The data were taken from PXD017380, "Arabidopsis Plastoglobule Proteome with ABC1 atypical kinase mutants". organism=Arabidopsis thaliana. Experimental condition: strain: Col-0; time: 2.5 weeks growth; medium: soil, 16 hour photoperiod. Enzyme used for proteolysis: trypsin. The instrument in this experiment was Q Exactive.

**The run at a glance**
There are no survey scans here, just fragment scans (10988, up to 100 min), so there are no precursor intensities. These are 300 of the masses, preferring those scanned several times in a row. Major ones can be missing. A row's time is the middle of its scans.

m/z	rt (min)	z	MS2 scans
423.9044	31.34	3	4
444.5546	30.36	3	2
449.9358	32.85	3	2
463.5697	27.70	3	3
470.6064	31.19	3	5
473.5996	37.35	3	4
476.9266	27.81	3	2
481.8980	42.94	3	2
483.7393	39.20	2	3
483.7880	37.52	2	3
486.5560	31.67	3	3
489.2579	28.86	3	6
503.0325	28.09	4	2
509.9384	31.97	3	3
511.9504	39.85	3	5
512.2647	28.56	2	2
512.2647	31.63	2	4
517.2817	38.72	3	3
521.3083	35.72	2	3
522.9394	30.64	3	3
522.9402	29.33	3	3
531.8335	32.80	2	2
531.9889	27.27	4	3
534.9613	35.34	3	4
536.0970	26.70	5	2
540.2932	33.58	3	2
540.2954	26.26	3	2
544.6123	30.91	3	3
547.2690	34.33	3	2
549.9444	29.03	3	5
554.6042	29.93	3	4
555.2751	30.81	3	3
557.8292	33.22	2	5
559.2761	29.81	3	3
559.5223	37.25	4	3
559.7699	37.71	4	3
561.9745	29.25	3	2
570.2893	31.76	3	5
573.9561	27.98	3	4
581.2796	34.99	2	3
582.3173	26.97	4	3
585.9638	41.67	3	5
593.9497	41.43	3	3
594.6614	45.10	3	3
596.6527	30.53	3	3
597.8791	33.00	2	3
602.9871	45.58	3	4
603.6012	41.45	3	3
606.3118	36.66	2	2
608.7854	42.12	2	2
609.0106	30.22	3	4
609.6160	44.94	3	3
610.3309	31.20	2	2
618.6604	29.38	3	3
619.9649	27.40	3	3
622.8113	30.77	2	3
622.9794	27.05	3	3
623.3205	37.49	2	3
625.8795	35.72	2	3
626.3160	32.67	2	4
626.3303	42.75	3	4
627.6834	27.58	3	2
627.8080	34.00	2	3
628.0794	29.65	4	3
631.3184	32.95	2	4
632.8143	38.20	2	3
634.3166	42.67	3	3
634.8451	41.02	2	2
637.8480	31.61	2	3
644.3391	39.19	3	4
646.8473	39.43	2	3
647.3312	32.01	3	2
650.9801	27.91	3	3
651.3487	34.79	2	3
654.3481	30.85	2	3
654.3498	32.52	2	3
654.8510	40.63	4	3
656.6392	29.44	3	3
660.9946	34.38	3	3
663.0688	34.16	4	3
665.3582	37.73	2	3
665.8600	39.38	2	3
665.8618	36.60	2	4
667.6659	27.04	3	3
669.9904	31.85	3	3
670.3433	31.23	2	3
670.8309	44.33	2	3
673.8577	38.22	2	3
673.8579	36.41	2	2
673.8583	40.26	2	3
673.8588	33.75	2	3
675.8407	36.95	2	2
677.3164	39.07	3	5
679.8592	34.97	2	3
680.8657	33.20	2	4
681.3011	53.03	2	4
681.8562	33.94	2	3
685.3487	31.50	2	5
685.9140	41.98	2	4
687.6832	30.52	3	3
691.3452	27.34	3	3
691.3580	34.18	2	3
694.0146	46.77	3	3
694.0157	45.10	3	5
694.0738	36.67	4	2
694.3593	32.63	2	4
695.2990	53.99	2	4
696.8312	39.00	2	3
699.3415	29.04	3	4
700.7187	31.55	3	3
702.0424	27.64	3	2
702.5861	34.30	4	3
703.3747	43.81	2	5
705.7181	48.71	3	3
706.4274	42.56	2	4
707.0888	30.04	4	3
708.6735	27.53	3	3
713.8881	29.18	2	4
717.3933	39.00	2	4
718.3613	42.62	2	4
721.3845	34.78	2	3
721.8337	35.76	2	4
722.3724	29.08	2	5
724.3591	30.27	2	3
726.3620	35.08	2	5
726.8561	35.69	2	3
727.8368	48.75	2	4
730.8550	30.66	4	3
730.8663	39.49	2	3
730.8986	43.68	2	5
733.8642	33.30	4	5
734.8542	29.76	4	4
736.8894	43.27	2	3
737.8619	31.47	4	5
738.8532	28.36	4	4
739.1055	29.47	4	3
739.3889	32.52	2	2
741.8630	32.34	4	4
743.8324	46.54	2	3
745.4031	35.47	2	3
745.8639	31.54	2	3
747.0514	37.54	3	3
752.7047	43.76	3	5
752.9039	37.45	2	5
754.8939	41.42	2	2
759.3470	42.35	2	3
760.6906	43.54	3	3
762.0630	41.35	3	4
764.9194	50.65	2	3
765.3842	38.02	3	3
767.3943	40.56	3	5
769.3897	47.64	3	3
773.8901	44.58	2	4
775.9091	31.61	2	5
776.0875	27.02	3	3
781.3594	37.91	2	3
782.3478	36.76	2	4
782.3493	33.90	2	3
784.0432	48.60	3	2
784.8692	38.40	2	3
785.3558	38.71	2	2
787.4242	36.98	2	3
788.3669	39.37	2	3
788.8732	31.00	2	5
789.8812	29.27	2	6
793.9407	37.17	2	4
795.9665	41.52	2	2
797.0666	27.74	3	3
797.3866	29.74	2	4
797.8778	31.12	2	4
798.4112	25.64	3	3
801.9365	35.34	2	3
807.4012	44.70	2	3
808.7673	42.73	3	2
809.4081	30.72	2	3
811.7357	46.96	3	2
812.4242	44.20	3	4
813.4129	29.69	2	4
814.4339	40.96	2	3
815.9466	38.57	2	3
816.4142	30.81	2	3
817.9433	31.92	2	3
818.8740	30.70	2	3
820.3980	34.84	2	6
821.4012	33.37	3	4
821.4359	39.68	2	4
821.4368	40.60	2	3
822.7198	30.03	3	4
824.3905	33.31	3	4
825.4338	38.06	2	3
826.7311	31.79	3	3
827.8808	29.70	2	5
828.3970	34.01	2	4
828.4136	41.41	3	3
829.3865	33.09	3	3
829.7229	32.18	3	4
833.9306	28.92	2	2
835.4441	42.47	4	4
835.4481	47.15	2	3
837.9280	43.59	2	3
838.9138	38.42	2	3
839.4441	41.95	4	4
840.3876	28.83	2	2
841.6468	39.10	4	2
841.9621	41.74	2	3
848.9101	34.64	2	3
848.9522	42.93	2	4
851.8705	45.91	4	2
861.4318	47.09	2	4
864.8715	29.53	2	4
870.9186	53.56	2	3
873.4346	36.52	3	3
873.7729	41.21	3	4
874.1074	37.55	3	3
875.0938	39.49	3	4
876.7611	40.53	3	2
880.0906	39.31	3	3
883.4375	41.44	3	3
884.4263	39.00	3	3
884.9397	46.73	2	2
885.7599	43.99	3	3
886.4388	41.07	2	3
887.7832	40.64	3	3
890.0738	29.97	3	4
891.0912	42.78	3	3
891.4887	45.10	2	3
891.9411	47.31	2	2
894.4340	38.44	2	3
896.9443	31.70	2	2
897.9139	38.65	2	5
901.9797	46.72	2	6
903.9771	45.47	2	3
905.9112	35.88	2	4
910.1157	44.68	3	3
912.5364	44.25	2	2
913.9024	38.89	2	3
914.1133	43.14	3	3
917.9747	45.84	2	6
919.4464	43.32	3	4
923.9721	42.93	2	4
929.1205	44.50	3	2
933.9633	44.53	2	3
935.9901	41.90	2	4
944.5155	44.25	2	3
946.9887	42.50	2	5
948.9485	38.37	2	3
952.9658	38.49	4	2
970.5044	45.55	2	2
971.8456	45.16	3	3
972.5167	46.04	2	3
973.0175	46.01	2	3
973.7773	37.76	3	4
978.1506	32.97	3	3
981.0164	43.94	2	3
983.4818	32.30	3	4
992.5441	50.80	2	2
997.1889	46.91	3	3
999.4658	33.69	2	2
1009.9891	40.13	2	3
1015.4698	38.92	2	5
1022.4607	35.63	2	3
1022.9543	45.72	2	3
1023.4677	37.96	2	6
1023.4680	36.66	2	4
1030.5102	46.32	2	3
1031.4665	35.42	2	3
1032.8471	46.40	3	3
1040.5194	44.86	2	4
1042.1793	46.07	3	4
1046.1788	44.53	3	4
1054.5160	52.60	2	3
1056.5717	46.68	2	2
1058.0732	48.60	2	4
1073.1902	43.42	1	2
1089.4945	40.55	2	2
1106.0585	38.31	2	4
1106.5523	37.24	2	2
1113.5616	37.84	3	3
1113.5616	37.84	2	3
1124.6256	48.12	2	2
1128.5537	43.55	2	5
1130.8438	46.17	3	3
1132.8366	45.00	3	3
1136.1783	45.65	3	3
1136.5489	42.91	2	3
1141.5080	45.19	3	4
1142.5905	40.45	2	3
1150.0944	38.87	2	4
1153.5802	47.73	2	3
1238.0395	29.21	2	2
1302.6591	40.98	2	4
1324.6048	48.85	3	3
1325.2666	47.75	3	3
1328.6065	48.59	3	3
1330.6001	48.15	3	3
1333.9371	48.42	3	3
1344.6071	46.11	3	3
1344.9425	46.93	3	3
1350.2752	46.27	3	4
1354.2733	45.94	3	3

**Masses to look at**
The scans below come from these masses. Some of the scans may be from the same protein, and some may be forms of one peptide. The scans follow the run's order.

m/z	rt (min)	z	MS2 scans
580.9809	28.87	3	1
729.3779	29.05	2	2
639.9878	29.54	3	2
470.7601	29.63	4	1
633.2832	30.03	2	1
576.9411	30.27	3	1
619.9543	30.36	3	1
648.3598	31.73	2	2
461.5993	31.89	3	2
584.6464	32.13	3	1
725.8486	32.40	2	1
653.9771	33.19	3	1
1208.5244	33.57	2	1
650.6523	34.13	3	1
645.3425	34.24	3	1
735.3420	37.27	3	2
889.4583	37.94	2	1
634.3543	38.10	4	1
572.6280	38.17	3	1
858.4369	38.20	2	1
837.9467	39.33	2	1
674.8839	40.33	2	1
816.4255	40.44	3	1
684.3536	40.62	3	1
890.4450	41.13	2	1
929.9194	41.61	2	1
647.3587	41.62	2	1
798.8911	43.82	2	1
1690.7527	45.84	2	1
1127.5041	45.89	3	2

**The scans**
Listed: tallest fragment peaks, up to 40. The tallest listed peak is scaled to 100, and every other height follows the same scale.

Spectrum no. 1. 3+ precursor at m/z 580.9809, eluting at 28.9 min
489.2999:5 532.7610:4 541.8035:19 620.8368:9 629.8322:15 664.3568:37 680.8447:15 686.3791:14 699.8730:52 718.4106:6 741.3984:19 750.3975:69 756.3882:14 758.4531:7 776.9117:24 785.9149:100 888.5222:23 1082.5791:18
Peaks accounted for: y5 = 489.2999, y8 = 718.4106, y10 = 888.5222, y11^2 = 541.8035, y13^2 = 620.8368, y14^2 = 664.3568, y15^2 = 699.8730, y16^2 = 750.3975, y17^2 = 785.9149, y16-H2O^2 = 741.3984, y17-H2O^2 = 776.9117
Match: GIATASSAH[Carbamidomethyl]GLGTAALSAK
ID confidence: 0.75
Close rivals: none found

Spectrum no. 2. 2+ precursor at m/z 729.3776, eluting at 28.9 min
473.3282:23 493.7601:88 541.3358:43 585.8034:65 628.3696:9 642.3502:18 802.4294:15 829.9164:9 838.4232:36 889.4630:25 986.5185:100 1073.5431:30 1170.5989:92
Peaks accounted for: y5 = 541.3358, y6 = 628.3696, y8 = 802.4294, y9 = 889.4630, y10 = 986.5185, y10^2 = 493.7601, y11 = 1073.5431, y12 = 1170.5989, y12^2 = 585.8034, y13^2 = 642.3502
Match: SSLPSPSSSSPPLSK
ID confidence: 0.99
Close rivals: none found

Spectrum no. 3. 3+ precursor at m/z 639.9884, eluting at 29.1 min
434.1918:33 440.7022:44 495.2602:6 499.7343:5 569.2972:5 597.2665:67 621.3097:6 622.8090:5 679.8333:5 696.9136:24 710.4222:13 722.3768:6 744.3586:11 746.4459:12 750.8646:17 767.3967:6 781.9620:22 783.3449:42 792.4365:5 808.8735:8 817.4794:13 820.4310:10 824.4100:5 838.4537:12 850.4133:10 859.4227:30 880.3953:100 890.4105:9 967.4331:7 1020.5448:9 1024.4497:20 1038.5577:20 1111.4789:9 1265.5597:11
Peaks accounted for: y5 = 597.2665, y6 = 783.3449, y7 = 880.3953, y7^2 = 440.7022, y8 = 967.4331, y9 = 1024.4497, y10 = 1111.4789, y12 = 1265.5597, y16^2 = 859.4227, b7 = 710.4222, b11 = 1038.5577, y16-H2O^2 = 850.4133, b11-H2O = 1020.5448, internal-PK[Formyl]GPS = 495.2602
Match: TVAKPK[Formyl]GPSGSPWYGSDR
ID confidence: 0.55
Close rivals: TVAK[Formyl]PKGPSGSPWYGSDR - 0.35
Positional isomers that this scan does not fully resolve.

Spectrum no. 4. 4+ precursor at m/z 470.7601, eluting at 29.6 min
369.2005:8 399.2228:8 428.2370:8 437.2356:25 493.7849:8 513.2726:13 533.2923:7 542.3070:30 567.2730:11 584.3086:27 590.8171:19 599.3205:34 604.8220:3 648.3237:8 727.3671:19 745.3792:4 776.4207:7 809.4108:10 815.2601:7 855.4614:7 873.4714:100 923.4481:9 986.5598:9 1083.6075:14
Peaks accounted for: y5 = 648.3237, y6 = 776.4207, y7 = 873.4714, y7^2 = 437.2356, y8 = 986.5598, y8^2 = 493.7849, y9 = 1083.6075, y9^2 = 542.3070, y10^2 = 599.3205, b4 = 399.2228, b5 = 513.2726, b6 = 584.3086, y7-H2O = 855.4614, y7-H2O^2 = 428.2370, y9-H2O^2 = 533.2923, y10-NH3^2 = 590.8171, b6-NH3 = 567.2730, internal-PKEEDK = 727.3671
Match: LDVANAVNPLPKEEDKK
ID confidence: 0.99
Close rivals: none found

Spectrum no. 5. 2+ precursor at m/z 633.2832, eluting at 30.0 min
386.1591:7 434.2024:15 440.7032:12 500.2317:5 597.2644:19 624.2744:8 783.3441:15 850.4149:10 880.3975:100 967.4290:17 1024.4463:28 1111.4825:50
Peaks accounted for: y4 = 434.2024, y5 = 597.2644, y6 = 783.3441, y7 = 880.3975, y7^2 = 440.7032, y8 = 967.4290, y9 = 1024.4463, y10 = 1111.4825, precursor-H2O^2 = 624.2744
Match: GPSGSPWYGSDR
ID confidence: 0.99
Close rivals: none found

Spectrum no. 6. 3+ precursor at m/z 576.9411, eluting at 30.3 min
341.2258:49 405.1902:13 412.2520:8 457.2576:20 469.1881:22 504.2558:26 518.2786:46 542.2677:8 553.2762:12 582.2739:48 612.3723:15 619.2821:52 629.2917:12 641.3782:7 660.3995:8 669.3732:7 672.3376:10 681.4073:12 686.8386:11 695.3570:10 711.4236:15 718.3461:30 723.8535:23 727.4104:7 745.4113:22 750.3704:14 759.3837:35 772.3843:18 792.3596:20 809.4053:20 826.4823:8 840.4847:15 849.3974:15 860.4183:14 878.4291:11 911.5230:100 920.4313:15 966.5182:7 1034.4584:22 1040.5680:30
Peaks accounted for: y3 = 469.1881, y4 = 582.2739, y5 = 695.3570, y6 = 809.4053, b5 = 542.2677, b6 = 629.2917, b7 = 792.3596, b9 = 1034.4584, y3-CH4SO = 405.1902, y4-CH4SO = 518.2786, y6-CH4SO = 745.4113, y7-NH3 = 920.4313
Match: SKNPDSYQNILM[Oxidation]M[Oxidation]R
ID confidence: 0.99
Close rivals: none found

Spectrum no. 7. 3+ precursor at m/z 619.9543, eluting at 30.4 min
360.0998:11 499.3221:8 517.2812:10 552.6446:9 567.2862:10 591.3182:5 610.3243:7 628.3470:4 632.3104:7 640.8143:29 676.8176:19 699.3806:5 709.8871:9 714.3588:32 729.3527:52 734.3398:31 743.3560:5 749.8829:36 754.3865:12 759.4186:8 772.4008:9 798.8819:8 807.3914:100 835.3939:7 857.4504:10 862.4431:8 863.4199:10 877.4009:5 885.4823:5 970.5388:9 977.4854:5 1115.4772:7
Peaks accounted for: y5 = 628.3470, y6 = 699.3806, y7 = 862.4431, y8 = 977.4854, y9^2 = 567.2862, y10^2 = 640.8143, y11^2 = 714.3588, y12^2 = 749.8829, y13^2 = 807.3914, b3 = 360.0998, y5-H2O = 610.3243, y10-NH3^2 = 632.3104, y13-NH3^2 = 798.8819
Match: DEDAFFRDYAESHKK
ID confidence: 0.99
Close rivals: none found

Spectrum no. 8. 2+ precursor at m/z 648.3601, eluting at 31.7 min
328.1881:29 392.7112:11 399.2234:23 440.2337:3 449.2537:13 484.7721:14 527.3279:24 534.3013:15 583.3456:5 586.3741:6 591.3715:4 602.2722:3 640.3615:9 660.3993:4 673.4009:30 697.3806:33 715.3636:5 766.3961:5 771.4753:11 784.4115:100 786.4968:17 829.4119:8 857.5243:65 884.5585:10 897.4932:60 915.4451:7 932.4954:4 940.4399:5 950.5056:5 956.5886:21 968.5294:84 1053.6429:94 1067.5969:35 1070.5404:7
Peaks accounted for: y5 = 583.3456, y6 = 640.3615, y7 = 697.3806, y8 = 784.4115, y8^2 = 392.7112, y9 = 897.4932, y9^2 = 449.2537, y10 = 968.5294, y10^2 = 484.7721, y11 = 1067.5969, y11^2 = 534.3013, b3 = 328.1881, b4 = 399.2234, y8-H2O = 766.3961, y10-H2O = 950.5056
Match: DIVALSGGHTLGR
ID confidence: 0.99
Close rivals: none found

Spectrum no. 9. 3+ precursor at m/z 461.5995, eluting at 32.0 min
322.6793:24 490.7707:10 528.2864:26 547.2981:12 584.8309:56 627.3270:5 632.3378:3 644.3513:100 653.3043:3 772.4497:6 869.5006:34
Peaks accounted for: y4 = 547.2981, y5 = 644.3513, y5^2 = 322.6793, y6 = 772.4497, y7 = 869.5006, y9^2 = 528.2864, y10^2 = 584.8309, y5-NH3 = 627.3270, y8-H2O^2 = 490.7707
Match: TLLGEPKPPQFR
ID confidence: 0.99
Close rivals: none found

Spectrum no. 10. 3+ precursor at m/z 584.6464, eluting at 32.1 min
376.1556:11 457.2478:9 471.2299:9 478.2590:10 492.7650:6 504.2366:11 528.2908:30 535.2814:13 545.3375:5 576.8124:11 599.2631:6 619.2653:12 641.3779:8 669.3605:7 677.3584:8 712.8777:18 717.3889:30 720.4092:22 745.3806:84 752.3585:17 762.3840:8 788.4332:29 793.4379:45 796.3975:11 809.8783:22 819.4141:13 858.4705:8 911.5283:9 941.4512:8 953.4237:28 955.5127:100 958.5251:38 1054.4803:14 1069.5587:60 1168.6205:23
Compared with scan 4, the neutral mass is about 128.09 Da lighter. Moved by the same mass, divided by the ion's charge: that scan's y7 to 745.3806 (y6 here), y8 to 858.4705 (y7 here), y9 to 955.5127 (y8 here), y9^2 to 478.2590 (y8^2 here), y10^2 to 535.2814 (y9^2 here).
Peaks accounted for: y6 = 745.3806, y7 = 858.4705, y8 = 955.5127, y8^2 = 478.2590, y9 = 1069.5587, y9^2 = 535.2814, y10 = 1168.6205, y12^2 = 677.3584, y13^2 = 712.8777
Match: LDVANAVNPLPKEEDK
ID confidence: 0.90
Close rivals: none found

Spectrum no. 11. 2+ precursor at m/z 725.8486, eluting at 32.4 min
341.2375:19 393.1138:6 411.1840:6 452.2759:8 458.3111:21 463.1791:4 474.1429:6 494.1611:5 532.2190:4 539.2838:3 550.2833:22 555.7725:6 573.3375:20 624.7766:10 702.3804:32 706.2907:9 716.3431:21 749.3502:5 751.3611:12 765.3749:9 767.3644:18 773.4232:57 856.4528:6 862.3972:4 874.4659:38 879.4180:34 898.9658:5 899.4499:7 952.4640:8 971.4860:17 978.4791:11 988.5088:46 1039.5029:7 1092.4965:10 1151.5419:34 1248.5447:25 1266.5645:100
Peaks accounted for: y4 = 458.3111, y5 = 573.3375, y6 = 702.3804, y7 = 773.4232, y8 = 874.4659, y9 = 988.5088, y10 = 1151.5419, y11 = 1266.5645, y8-H2O = 856.4528, y9-NH3 = 971.4860, y11-H2O = 1248.5447, y11-H2O^2 = 624.7766
Match: ALDM[Dioxidation]NTAEDAIVR
ID confidence: 0.90
Close rivals: none found

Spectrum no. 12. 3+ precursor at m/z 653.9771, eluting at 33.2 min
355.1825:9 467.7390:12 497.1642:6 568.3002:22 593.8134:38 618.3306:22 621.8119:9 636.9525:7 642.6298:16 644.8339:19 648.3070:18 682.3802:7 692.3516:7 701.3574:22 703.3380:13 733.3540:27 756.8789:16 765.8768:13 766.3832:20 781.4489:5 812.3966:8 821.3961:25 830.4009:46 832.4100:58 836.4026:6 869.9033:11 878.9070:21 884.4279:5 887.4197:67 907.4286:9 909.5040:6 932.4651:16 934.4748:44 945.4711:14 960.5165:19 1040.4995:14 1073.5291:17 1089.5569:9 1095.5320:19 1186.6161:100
Peaks accounted for: y5 = 618.3306, y6 = 733.3540, y8 = 960.5165, y9 = 1089.5569, y10 = 1186.6161, y10^2 = 593.8134, y12^2 = 701.3574, y13^2 = 765.8768, y14^2 = 830.4009, y15^2 = 887.4197, y12-H2O^2 = 692.3516, y13-H2O^2 = 756.8789, y14-H2O^2 = 821.3961, y15-NH3^2 = 878.9070, precursor-NH3^3 = 648.3070, y13^2 isotope = 766.3832
Match: WNEENTPEKVDWEGVK
ID confidence: 0.99
Close rivals: none found

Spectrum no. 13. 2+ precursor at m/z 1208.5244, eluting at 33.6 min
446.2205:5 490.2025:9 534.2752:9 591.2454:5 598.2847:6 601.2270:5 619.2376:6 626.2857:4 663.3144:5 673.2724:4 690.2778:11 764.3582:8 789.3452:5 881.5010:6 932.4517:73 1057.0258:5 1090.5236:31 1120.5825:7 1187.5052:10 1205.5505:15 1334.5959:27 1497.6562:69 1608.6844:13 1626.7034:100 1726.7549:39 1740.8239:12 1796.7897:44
Peaks accounted for: y5 = 534.2752, y6 = 663.3144, y7 = 764.3582, y9 = 932.4517, y11 = 1090.5236, y12 = 1205.5505, y13 = 1334.5959, y14 = 1497.6562, y15 = 1626.7034, y17 = 1796.7897, b4 = 490.2025, b5 = 619.2376, b6 = 690.2778, b7 = 789.3452, y15-H2O = 1608.6844, b5-H2O = 601.2270, a5 = 591.2454, internal-PATEAQ = 598.2847
Match: M[Oxidation]LNDEAVEYEDGTPATEAQMGK selected as M+1
ID confidence: 0.99
Close rivals: none found

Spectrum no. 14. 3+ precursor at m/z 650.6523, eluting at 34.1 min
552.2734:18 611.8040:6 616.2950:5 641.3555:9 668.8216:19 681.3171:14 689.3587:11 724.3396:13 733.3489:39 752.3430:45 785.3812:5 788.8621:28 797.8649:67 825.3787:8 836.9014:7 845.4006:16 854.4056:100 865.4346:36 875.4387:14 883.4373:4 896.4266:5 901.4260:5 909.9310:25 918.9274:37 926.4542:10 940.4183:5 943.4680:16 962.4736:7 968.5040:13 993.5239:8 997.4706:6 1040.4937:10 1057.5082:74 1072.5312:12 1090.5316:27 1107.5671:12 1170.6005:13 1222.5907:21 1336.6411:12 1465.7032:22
Peaks accounted for: y4 = 552.2734, y5 = 681.3171, y6 = 752.3430, y7 = 865.4346, y8 = 993.5239, y9 = 1107.5671, y10 = 1222.5907, y10^2 = 611.8040, y11 = 1336.6411, y11^2 = 668.8216, y12 = 1465.7032, y12^2 = 733.3489, y13^2 = 797.8649, y14^2 = 854.4056, y15^2 = 918.9274, y9-NH3 = 1090.5316, y12-H2O^2 = 724.3396, y13-H2O^2 = 788.8621, y14-H2O^2 = 845.4006, y15-H2O^2 = 909.9310, b7-H2O = 825.3787
Match: LEIEENDNKLAEFEEK
ID confidence: 0.99
Close rivals: none found

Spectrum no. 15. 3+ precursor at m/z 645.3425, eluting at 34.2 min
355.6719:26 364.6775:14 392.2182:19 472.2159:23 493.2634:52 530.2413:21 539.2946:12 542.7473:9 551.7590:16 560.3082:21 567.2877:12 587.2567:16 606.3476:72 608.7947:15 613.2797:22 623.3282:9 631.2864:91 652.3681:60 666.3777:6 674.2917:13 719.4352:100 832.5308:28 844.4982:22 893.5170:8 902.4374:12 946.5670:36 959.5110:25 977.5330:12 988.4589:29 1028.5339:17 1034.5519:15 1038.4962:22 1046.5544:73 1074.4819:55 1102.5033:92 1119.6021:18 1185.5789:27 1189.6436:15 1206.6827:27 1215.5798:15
Peaks accounted for: y4 = 392.2182, y5 = 493.2634, y6 = 606.3476, y7 = 719.4352, y9 = 946.5670, y11 = 1206.6827, y12^2 = 652.3681, b4 = 530.2413, b5 = 631.2864, b6^2 = 364.6775, b8 = 988.4589, b9 = 1102.5033, b9^2 = 551.7590, b10 = 1215.5798, y11-NH3 = 1189.6436, b5-CH4SO = 567.2877, b5-H2O = 613.2797, b6-H2O^2 = 355.6719, b9-H2O^2 = 542.7473
Match: REPM[Oxidation]TPPYNILITGSTK
ID confidence: 0.99
Close rivals: none found

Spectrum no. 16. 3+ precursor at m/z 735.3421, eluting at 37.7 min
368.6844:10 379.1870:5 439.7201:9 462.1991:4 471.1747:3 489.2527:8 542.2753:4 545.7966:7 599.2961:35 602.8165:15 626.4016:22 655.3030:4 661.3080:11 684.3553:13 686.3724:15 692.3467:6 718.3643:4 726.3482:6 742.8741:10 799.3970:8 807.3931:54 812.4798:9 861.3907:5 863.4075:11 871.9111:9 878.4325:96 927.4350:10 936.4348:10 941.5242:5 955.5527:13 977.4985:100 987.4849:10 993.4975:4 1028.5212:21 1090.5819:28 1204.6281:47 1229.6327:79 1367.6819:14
Peaks accounted for: none made
Match: no confident match

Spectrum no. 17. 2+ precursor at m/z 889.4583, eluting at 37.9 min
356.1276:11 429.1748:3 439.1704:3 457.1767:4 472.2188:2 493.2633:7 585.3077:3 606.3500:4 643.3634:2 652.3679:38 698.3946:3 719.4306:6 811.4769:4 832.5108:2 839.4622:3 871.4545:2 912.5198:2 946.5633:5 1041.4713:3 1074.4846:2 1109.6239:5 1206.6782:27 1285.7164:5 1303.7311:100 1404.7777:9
Relative to scan 15, the neutral mass is about 156.10 Da lighter. Recurring here: scan 15's y5, y6, y7, y9, y11 and y12^2.
Peaks accounted for: y5 = 493.2633, y6 = 606.3500, y7 = 719.4306, y8 = 832.5108, y9 = 946.5633, y10 = 1109.6239, y11 = 1206.6782, y12 = 1303.7311, y12^2 = 652.3679, y13 = 1404.7777, y12-H2O = 1285.7164, y12-H2O^2 = 643.3634, b3-H2O = 356.1276, b4-H2O = 457.1767, b9-H2O = 1041.4713, internal-PPYN = 472.2188, internal-PPYNI = 585.3077, internal-PPYNIL = 698.3946
Match: EPM[Oxidation]TPPYNILITGSTK
ID confidence: 0.99
Close rivals: none found

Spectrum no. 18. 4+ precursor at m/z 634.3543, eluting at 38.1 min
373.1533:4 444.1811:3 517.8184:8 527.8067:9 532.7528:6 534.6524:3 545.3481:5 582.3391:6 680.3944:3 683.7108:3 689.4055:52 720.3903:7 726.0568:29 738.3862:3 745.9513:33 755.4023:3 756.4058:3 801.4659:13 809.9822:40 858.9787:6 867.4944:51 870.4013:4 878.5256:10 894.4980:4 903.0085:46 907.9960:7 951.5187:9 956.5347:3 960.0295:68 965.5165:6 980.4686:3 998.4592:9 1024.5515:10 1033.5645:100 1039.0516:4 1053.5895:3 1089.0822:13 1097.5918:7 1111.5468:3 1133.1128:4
Peaks accounted for: y5 = 545.3481, y8 = 878.5256, y9^2 = 517.8184, y10^2 = 582.3391, y12^2 = 689.4055, y13^2 = 745.9513, y14^2 = 809.9822, y15^2 = 867.4944, y16^2 = 903.0085, y17^2 = 960.0295, y18^2 = 1033.5645, y19^2 = 1097.5918, y20^2 = 1133.1128, b19^2 = 1039.0516, y12-H2O^2 = 680.3944, y14-NH3^2 = 801.4659, y15-NH3^2 = 858.9787, y16-NH3^2 = 894.4980, y17-NH3^2 = 951.5187, y18-H2O^2 = 1024.5515, y19-NH3^2 = 1089.0822
Match: AVVAQFNADQLLTERPHVSALVR
ID confidence: 0.99
Close rivals: none found

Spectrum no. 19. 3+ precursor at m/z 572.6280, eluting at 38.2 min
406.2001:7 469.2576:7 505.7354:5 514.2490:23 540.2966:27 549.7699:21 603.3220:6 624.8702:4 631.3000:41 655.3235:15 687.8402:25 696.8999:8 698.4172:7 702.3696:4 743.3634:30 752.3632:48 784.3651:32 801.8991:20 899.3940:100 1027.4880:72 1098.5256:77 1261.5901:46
Peaks accounted for: y3 = 469.2576, y4 = 540.2966, y5 = 655.3235, y6 = 784.3651, y7 = 899.3940, y8 = 1027.4880, y8^2 = 514.2490, y9 = 1098.5256, y9^2 = 549.7699, y10 = 1261.5901, y10^2 = 631.3000, y11^2 = 687.8402, y12^2 = 752.3632, y13^2 = 801.8991, y8-NH3^2 = 505.7354, y12-H2O^2 = 743.3634, internal-ELY = 406.2001
Match: LVELYAKDEDAFFR
ID confidence: 0.99
Close rivals: none found

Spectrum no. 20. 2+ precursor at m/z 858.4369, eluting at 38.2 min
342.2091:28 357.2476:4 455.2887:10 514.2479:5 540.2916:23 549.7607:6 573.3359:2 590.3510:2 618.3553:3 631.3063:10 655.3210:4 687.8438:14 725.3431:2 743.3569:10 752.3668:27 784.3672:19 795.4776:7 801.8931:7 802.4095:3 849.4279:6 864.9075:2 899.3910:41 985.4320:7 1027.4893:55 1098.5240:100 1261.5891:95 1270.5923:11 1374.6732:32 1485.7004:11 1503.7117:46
Same neutral mass as scan 19, at another charge and at about the same time. Recurring here: scan 19's y8^2, y9, y9^2, y10, y10^2, y11^2, y12^2 and y13^2.
Peaks accounted for: y4 = 540.2916, y5 = 655.3210, y6 = 784.3672, y7 = 899.3910, y8 = 1027.4893, y8^2 = 514.2479, y9 = 1098.5240, y9^2 = 549.7607, y10 = 1261.5891, y10^2 = 631.3063, y11 = 1374.6732, y11^2 = 687.8438, y12 = 1503.7117, y12^2 = 752.3668, y13^2 = 801.8931, b3 = 342.2091, b4 = 455.2887, b5 = 618.3553, y12-H2O = 1485.7004, y12-H2O^2 = 743.3569, precursor-H2O^2 = 849.4279
Match: LVELYAKDEDAFFR
ID confidence: 0.99
Close rivals: none found

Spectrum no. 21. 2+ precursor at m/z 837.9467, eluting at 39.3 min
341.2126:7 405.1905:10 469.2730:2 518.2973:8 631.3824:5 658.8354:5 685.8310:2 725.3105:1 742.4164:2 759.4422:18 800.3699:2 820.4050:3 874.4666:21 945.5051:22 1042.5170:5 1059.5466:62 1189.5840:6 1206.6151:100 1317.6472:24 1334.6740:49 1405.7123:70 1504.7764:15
Peaks accounted for: y4 = 518.2973, y5 = 631.3824, y6 = 759.4422, y7 = 874.4666, y8 = 945.5051, y9 = 1059.5466, y10 = 1206.6151, y11 = 1334.6740, y12 = 1405.7123, y13 = 1504.7764, b5 = 469.2730, y6-NH3 = 742.4164, y9-NH3 = 1042.5170, y10-NH3 = 1189.5840, y11-NH3 = 1317.6472, y11-H2O^2 = 658.8354
Match: AVVAQFNADQLLTER
ID confidence: 0.99
Close rivals: none found

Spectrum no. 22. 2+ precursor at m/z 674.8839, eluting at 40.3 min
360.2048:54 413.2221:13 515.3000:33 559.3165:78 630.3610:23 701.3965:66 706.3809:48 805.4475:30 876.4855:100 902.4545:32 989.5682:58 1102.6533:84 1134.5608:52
Peaks accounted for: y6 = 706.3809, y7 = 805.4475, y8 = 876.4855, y9 = 989.5682, y10 = 1102.6533
Match: VM[Oxidation]LIAVFPSVEK
ID confidence: 0.99
Close rivals: none found

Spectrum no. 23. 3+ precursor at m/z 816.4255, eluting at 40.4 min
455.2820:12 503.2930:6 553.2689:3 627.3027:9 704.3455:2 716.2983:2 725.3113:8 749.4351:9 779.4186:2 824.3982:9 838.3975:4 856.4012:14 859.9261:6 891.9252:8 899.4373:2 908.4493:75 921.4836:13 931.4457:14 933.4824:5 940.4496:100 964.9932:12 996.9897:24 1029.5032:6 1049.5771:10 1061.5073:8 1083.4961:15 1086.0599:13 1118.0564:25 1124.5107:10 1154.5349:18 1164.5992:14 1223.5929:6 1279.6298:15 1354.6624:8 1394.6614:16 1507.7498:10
Peaks accounted for: y5 = 503.2930, y7 = 749.4351, y9 = 921.4836, y10 = 1049.5771, y11 = 1164.5992, y12 = 1279.6298, y13 = 1394.6614, y14 = 1507.7498, y16^2 = 856.4012, y17^2 = 891.9252, y18^2 = 940.4496, y19^2 = 996.9897, y20^2 = 1061.5073, y21^2 = 1118.0564, b4 = 455.2820, y17-CH4SO^2 = 859.9261, y18-CH4SO^2 = 908.4493, y18-H2O^2 = 931.4457, y19-CH4SO^2 = 964.9932, y21-CH4SO^2 = 1086.0599
Match: IVLELPAGM[Oxidation]LDDDKGDFVGTAVR
ID confidence: 0.99
Close rivals: none found
Probably co-isolated: LYSIASSAIGDFGDSK, charge 2, m/z 815.90; its peaks: y7 = 725.3113, y8 = 838.3975, y11 = 1083.4961, y12 = 1154.5349

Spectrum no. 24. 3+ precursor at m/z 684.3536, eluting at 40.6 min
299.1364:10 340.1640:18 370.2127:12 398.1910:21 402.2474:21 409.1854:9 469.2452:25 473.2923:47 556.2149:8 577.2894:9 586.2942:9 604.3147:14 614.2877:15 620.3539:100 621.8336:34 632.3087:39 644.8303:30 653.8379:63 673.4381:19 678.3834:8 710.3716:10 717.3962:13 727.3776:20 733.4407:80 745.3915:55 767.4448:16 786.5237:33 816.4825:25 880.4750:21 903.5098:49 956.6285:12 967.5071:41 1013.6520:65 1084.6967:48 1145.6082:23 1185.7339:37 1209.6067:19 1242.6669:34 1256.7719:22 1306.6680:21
Peaks accounted for: y3 = 402.2474, y4 = 473.2923, y5 = 620.3539, y6 = 733.4407, y7 = 880.4750, y8 = 967.5071, y11 = 1209.6067, y12 = 1306.6680, y12^2 = 653.8379, y13^2 = 710.3716, b3 = 299.1364, b5 = 469.2452, b6 = 632.3087, b7 = 745.3915, y8-CH4SO = 903.5098, y11-CH4SO = 1145.6082, y12-CH4SO = 1242.6669, y12-CH4SO^2 = 621.8336, y12-H2O^2 = 644.8303, y13-CH4SO^2 = 678.3834, b6-H2O = 614.2877, b7-H2O = 727.3776, a6 = 604.3147, a7 = 717.3962, internal-PGGQ = 340.1640
Match: SPNVAYLPGGQSM[Oxidation]LFALNR
ID confidence: 0.99
Close rivals: none found

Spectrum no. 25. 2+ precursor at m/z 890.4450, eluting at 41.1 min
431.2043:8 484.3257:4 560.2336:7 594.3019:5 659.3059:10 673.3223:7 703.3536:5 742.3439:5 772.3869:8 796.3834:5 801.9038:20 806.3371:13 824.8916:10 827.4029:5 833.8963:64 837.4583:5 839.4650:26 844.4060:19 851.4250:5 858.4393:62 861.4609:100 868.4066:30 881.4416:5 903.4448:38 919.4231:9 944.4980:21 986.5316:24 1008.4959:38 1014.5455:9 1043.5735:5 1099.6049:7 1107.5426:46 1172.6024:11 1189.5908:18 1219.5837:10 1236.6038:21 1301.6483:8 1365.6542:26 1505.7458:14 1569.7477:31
Peaks accounted for: y5 = 594.3019, y8 = 861.4609, y9 = 1008.4959, y11 = 1236.6038, y12 = 1365.6542, y14 = 1569.7477, y15^2 = 833.8963, b6 = 673.3223, b7 = 772.3869, b8 = 919.4231, y9-CH4SO = 944.4980, y11-CH4SO = 1172.6024, y11-NH3 = 1219.5837, y12-CH4SO = 1301.6483, y14-CH4SO = 1505.7458, y15-CH4SO^2 = 801.9038, y15-H2O^2 = 824.8916, precursor-CH4SO^2 = 858.4393, precursor-H2O^2 = 881.4416, internal-PGFEE = 560.2336, internal-PGFEEV = 659.3059
Match: IPGFEEVM[Oxidation]PGLNFGTR
ID confidence: 0.99
Close rivals: none found

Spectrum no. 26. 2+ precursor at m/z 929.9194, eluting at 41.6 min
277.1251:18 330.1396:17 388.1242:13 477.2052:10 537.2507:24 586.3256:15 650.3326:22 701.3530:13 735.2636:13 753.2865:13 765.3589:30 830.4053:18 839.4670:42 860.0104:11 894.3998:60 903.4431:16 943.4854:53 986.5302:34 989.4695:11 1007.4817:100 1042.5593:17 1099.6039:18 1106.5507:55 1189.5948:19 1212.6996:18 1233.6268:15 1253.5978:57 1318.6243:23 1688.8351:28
Peaks accounted for: y4 = 537.2507, y5 = 650.3326, y6 = 765.3589, y7 = 894.3998, y8 = 1007.4817, y9 = 1106.5507, y10 = 1253.5978, b2 = 277.1251, b4 = 477.2052, b6 = 753.2865, y7-CH4SO = 830.4053, y8-CH4SO = 943.4854, y8-H2O = 989.4695, y9-CH4SO = 1042.5593, y10-CH4SO = 1189.5948, b3-H2O = 330.1396, b6-H2O = 735.2636
Match: EFAEEM[Oxidation]VLEDISM[Oxidation]QR
ID confidence: 0.99
Close rivals: none found

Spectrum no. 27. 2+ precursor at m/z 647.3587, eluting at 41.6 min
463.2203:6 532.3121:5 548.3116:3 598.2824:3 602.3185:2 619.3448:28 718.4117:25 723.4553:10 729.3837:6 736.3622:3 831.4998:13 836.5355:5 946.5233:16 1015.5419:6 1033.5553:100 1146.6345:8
Peaks accounted for: y5 = 532.3121, y6 = 619.3448, y7 = 718.4117, y8 = 831.4998, y9 = 946.5233, y10 = 1033.5553, y11 = 1146.6345, b4 = 463.2203, y6-NH3 = 602.3185, y10-H2O = 1015.5419
Match: FLSDLVSNITGK
ID confidence: 0.99
Close rivals: none found

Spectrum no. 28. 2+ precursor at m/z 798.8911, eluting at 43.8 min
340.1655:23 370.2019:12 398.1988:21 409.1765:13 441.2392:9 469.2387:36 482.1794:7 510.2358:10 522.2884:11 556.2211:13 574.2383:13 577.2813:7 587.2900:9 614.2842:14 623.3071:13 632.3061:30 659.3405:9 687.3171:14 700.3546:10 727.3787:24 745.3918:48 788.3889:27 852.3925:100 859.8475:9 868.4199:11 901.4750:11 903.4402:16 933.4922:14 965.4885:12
Compared with scan 24, the neutral mass is about 454.27 Da lighter. Recurring here: that scan's b5, b6 and b7. Shifted by that mass: scan 24's y12 to 852.3925 (y8 here).
Peaks accounted for: y8 = 852.3925, y9 = 965.4885, b4 = 398.1988, b5 = 469.2387, b6 = 632.3061, b7 = 745.3918, b6-H2O = 614.2842, b7-H2O = 727.3787
Match: SPNVAYLP[Oxidation]GGQSMLF
ID confidence: 0.50
Close rivals: SPNVAYLPGGQSM[Oxidation]LF - 0.35
Positional isomers that this scan does not fully resolve.

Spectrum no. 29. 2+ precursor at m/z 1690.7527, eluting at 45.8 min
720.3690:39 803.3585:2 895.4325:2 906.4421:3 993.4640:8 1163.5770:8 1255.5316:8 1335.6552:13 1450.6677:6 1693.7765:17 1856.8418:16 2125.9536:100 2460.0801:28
Peaks accounted for: y6 = 720.3690, y8 = 906.4421, y9 = 993.4640, y11 = 1163.5770, y13 = 1335.6552, y14 = 1450.6677, y16 = 1693.7765, y17 = 1856.8418, y20 = 2125.9536, b12 = 1255.5316, b8-H2O = 803.3585
Match: SGESPSYLTGEFPGDYGWDTAGLSADPETFAR
ID confidence: 0.90
Close rivals: none found

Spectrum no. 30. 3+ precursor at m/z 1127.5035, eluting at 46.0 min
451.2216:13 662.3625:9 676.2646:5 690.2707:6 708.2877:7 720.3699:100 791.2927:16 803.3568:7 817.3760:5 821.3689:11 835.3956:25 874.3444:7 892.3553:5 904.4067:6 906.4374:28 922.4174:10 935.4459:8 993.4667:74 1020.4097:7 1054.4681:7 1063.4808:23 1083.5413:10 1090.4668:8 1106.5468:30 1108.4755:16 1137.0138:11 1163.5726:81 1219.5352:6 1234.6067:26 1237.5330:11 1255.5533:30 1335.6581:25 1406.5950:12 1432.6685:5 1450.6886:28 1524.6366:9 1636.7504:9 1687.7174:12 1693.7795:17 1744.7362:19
The same neutral mass as scan 29, in a different charge state and at about the same time. Shared peaks include that scan's b12, y6, y8, y9, y11, y13, y14 and y16.
Peaks accounted for: y6 = 720.3699, y7 = 835.3956, y8 = 906.4374, y9 = 993.4667, y10 = 1106.5468, y11 = 1163.5726, y12 = 1234.6067, y13 = 1335.6581, y14 = 1450.6886, y15 = 1636.7504, y16 = 1693.7795, y20^2 = 1063.4808, y21^2 = 1137.0138, b7 = 708.2877, b8 = 821.3689, b9 = 922.4174, b11 = 1108.4755, b12 = 1255.5533, b16 = 1687.7174, b17 = 1744.7362, y14-H2O = 1432.6685, y20-H2O^2 = 1054.4681, b7-H2O = 690.2707, b8-H2O = 803.3568, b9-H2O = 904.4067, b11-H2O = 1090.4668, b12-H2O = 1237.5330
Match: SGESPSYLTGEFPGDYGWDTAGLSADPETFAR
ID confidence: 0.99
Close rivals: none found

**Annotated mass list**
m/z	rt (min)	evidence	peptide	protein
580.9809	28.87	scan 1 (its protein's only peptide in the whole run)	GIATASSAH[Carbamidomethyl]GLGTAALSAK (uncertain)	PLGG1, if the peptide is right (rests on one peptide)
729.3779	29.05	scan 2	SSLPSPSSSSPPLSK	hypothetical protein (A0A384KMG1)
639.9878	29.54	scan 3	TVAKPK[Formyl]GPSGSPWYGSDR (site uncertain)	LHCB1.1 (or a close relative)
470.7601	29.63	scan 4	LDVANAVNPLPKEEDKK	FSD2
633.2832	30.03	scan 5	GPSGSPWYGSDR	LHCB1.1 (or a close relative)
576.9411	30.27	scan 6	SKNPDSYQNILM[Oxidation]M[Oxidation]R	Phosphoglycerate mutase family protein (F4JBU0)
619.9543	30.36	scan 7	DEDAFFRDYAESHKK	APX3
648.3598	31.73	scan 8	DIVALSGGHTLGR	APX3 (or a close relative)
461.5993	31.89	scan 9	TLLGEPKPPQFR	At4g02580
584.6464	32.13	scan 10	LDVANAVNPLPKEEDK	FSD2
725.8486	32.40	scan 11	ALDM[Dioxidation]NTAEDAIVR	THI1
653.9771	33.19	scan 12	WNEENTPEKVDWEGVK	ROQH
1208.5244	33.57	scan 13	M[Oxidation]LNDEAVEYEDGTPATEAQMGK selected as M+1	CYC1-2
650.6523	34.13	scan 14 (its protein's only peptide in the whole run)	LEIEENDNKLAEFEEK	MZB10.8 (rests on one peptide)
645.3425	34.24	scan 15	REPM[Oxidation]TPPYNILITGSTK	NOL
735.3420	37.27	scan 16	unlabelled	-
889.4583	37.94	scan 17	EPM[Oxidation]TPPYNILITGSTK	NOL
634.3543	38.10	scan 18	AVVAQFNADQLLTERPHVSALVR	PHB3
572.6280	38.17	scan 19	LVELYAKDEDAFFR	APX3
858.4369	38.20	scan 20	LVELYAKDEDAFFR	APX3
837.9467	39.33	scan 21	AVVAQFNADQLLTER	PHB3
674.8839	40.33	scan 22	VM[Oxidation]LIAVFPSVEK	PSA3
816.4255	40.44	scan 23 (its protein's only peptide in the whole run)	IVLELPAGM[Oxidation]LDDDKGDFVGTAVR	NUDT14 (rests on one peptide)
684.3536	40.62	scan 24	SPNVAYLPGGQSM[Oxidation]LFALNR	PHB3
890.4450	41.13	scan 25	IPGFEEVM[Oxidation]PGLNFGTR	F14M2.10
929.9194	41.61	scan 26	EFAEEM[Oxidation]VLEDISM[Oxidation]QR	VHA-D
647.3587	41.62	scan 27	FLSDLVSNITGK	hypothetical protein (A0A384KMG1)
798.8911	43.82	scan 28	SPNVAYLP[Oxidation]GGQSMLF (site uncertain)	PHB3 (or a close relative)
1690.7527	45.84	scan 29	SGESPSYLTGEFPGDYGWDTAGLSADPETFAR	LHCB1.1 (or a close relative)
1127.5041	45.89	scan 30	SGESPSYLTGEFPGDYGWDTAGLSADPETFAR	LHCB1.1 (or a close relative)

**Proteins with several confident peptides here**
- Scans 2 and 27: 2 peptides of hypothetical protein (At3g20680, A0A384KMG1). These scans cover residues 62-76 and 326-337 of its 338 residues.
- Scans 3, 5, 29 and 30: 3 peptides of Chlorophyll a-b binding protein 2, chloroplastic (LHCB1.1, P0CJ48). These scans cover residues 38-55 and 63-94 of its 267 residues. Each could also come from a close relative.
- Scans 4 and 10: 2 peptides of Superoxide dismutase [Fe] 2, chloroplastic (FSD2, Q9LU64). These scans cover residues 188-204 of its 305 residues.
- Scans 7, 8, 19 and 20: 3 peptides of L-ascorbate peroxidase 3 (APX3, Q42564). These scans cover residues 152-164 and 217-238 of its 287 residues. 1 of the peptides could also come from a close relative.
- Scans 15 and 17: 2 peptides of Chlorophyll(ide) b reductase NOL, chloroplastic (NOL, Q8LEU3). These scans cover residues 73-89 of its 348 residues.
- Scans 18, 21, 24 and 28: 4 peptides of Prohibitin-3, mitochondrial (PHB3, O04331). These scans cover residues 134-156 and 259-277 of its 277 residues. 1 of the peptides could also come from a close relative.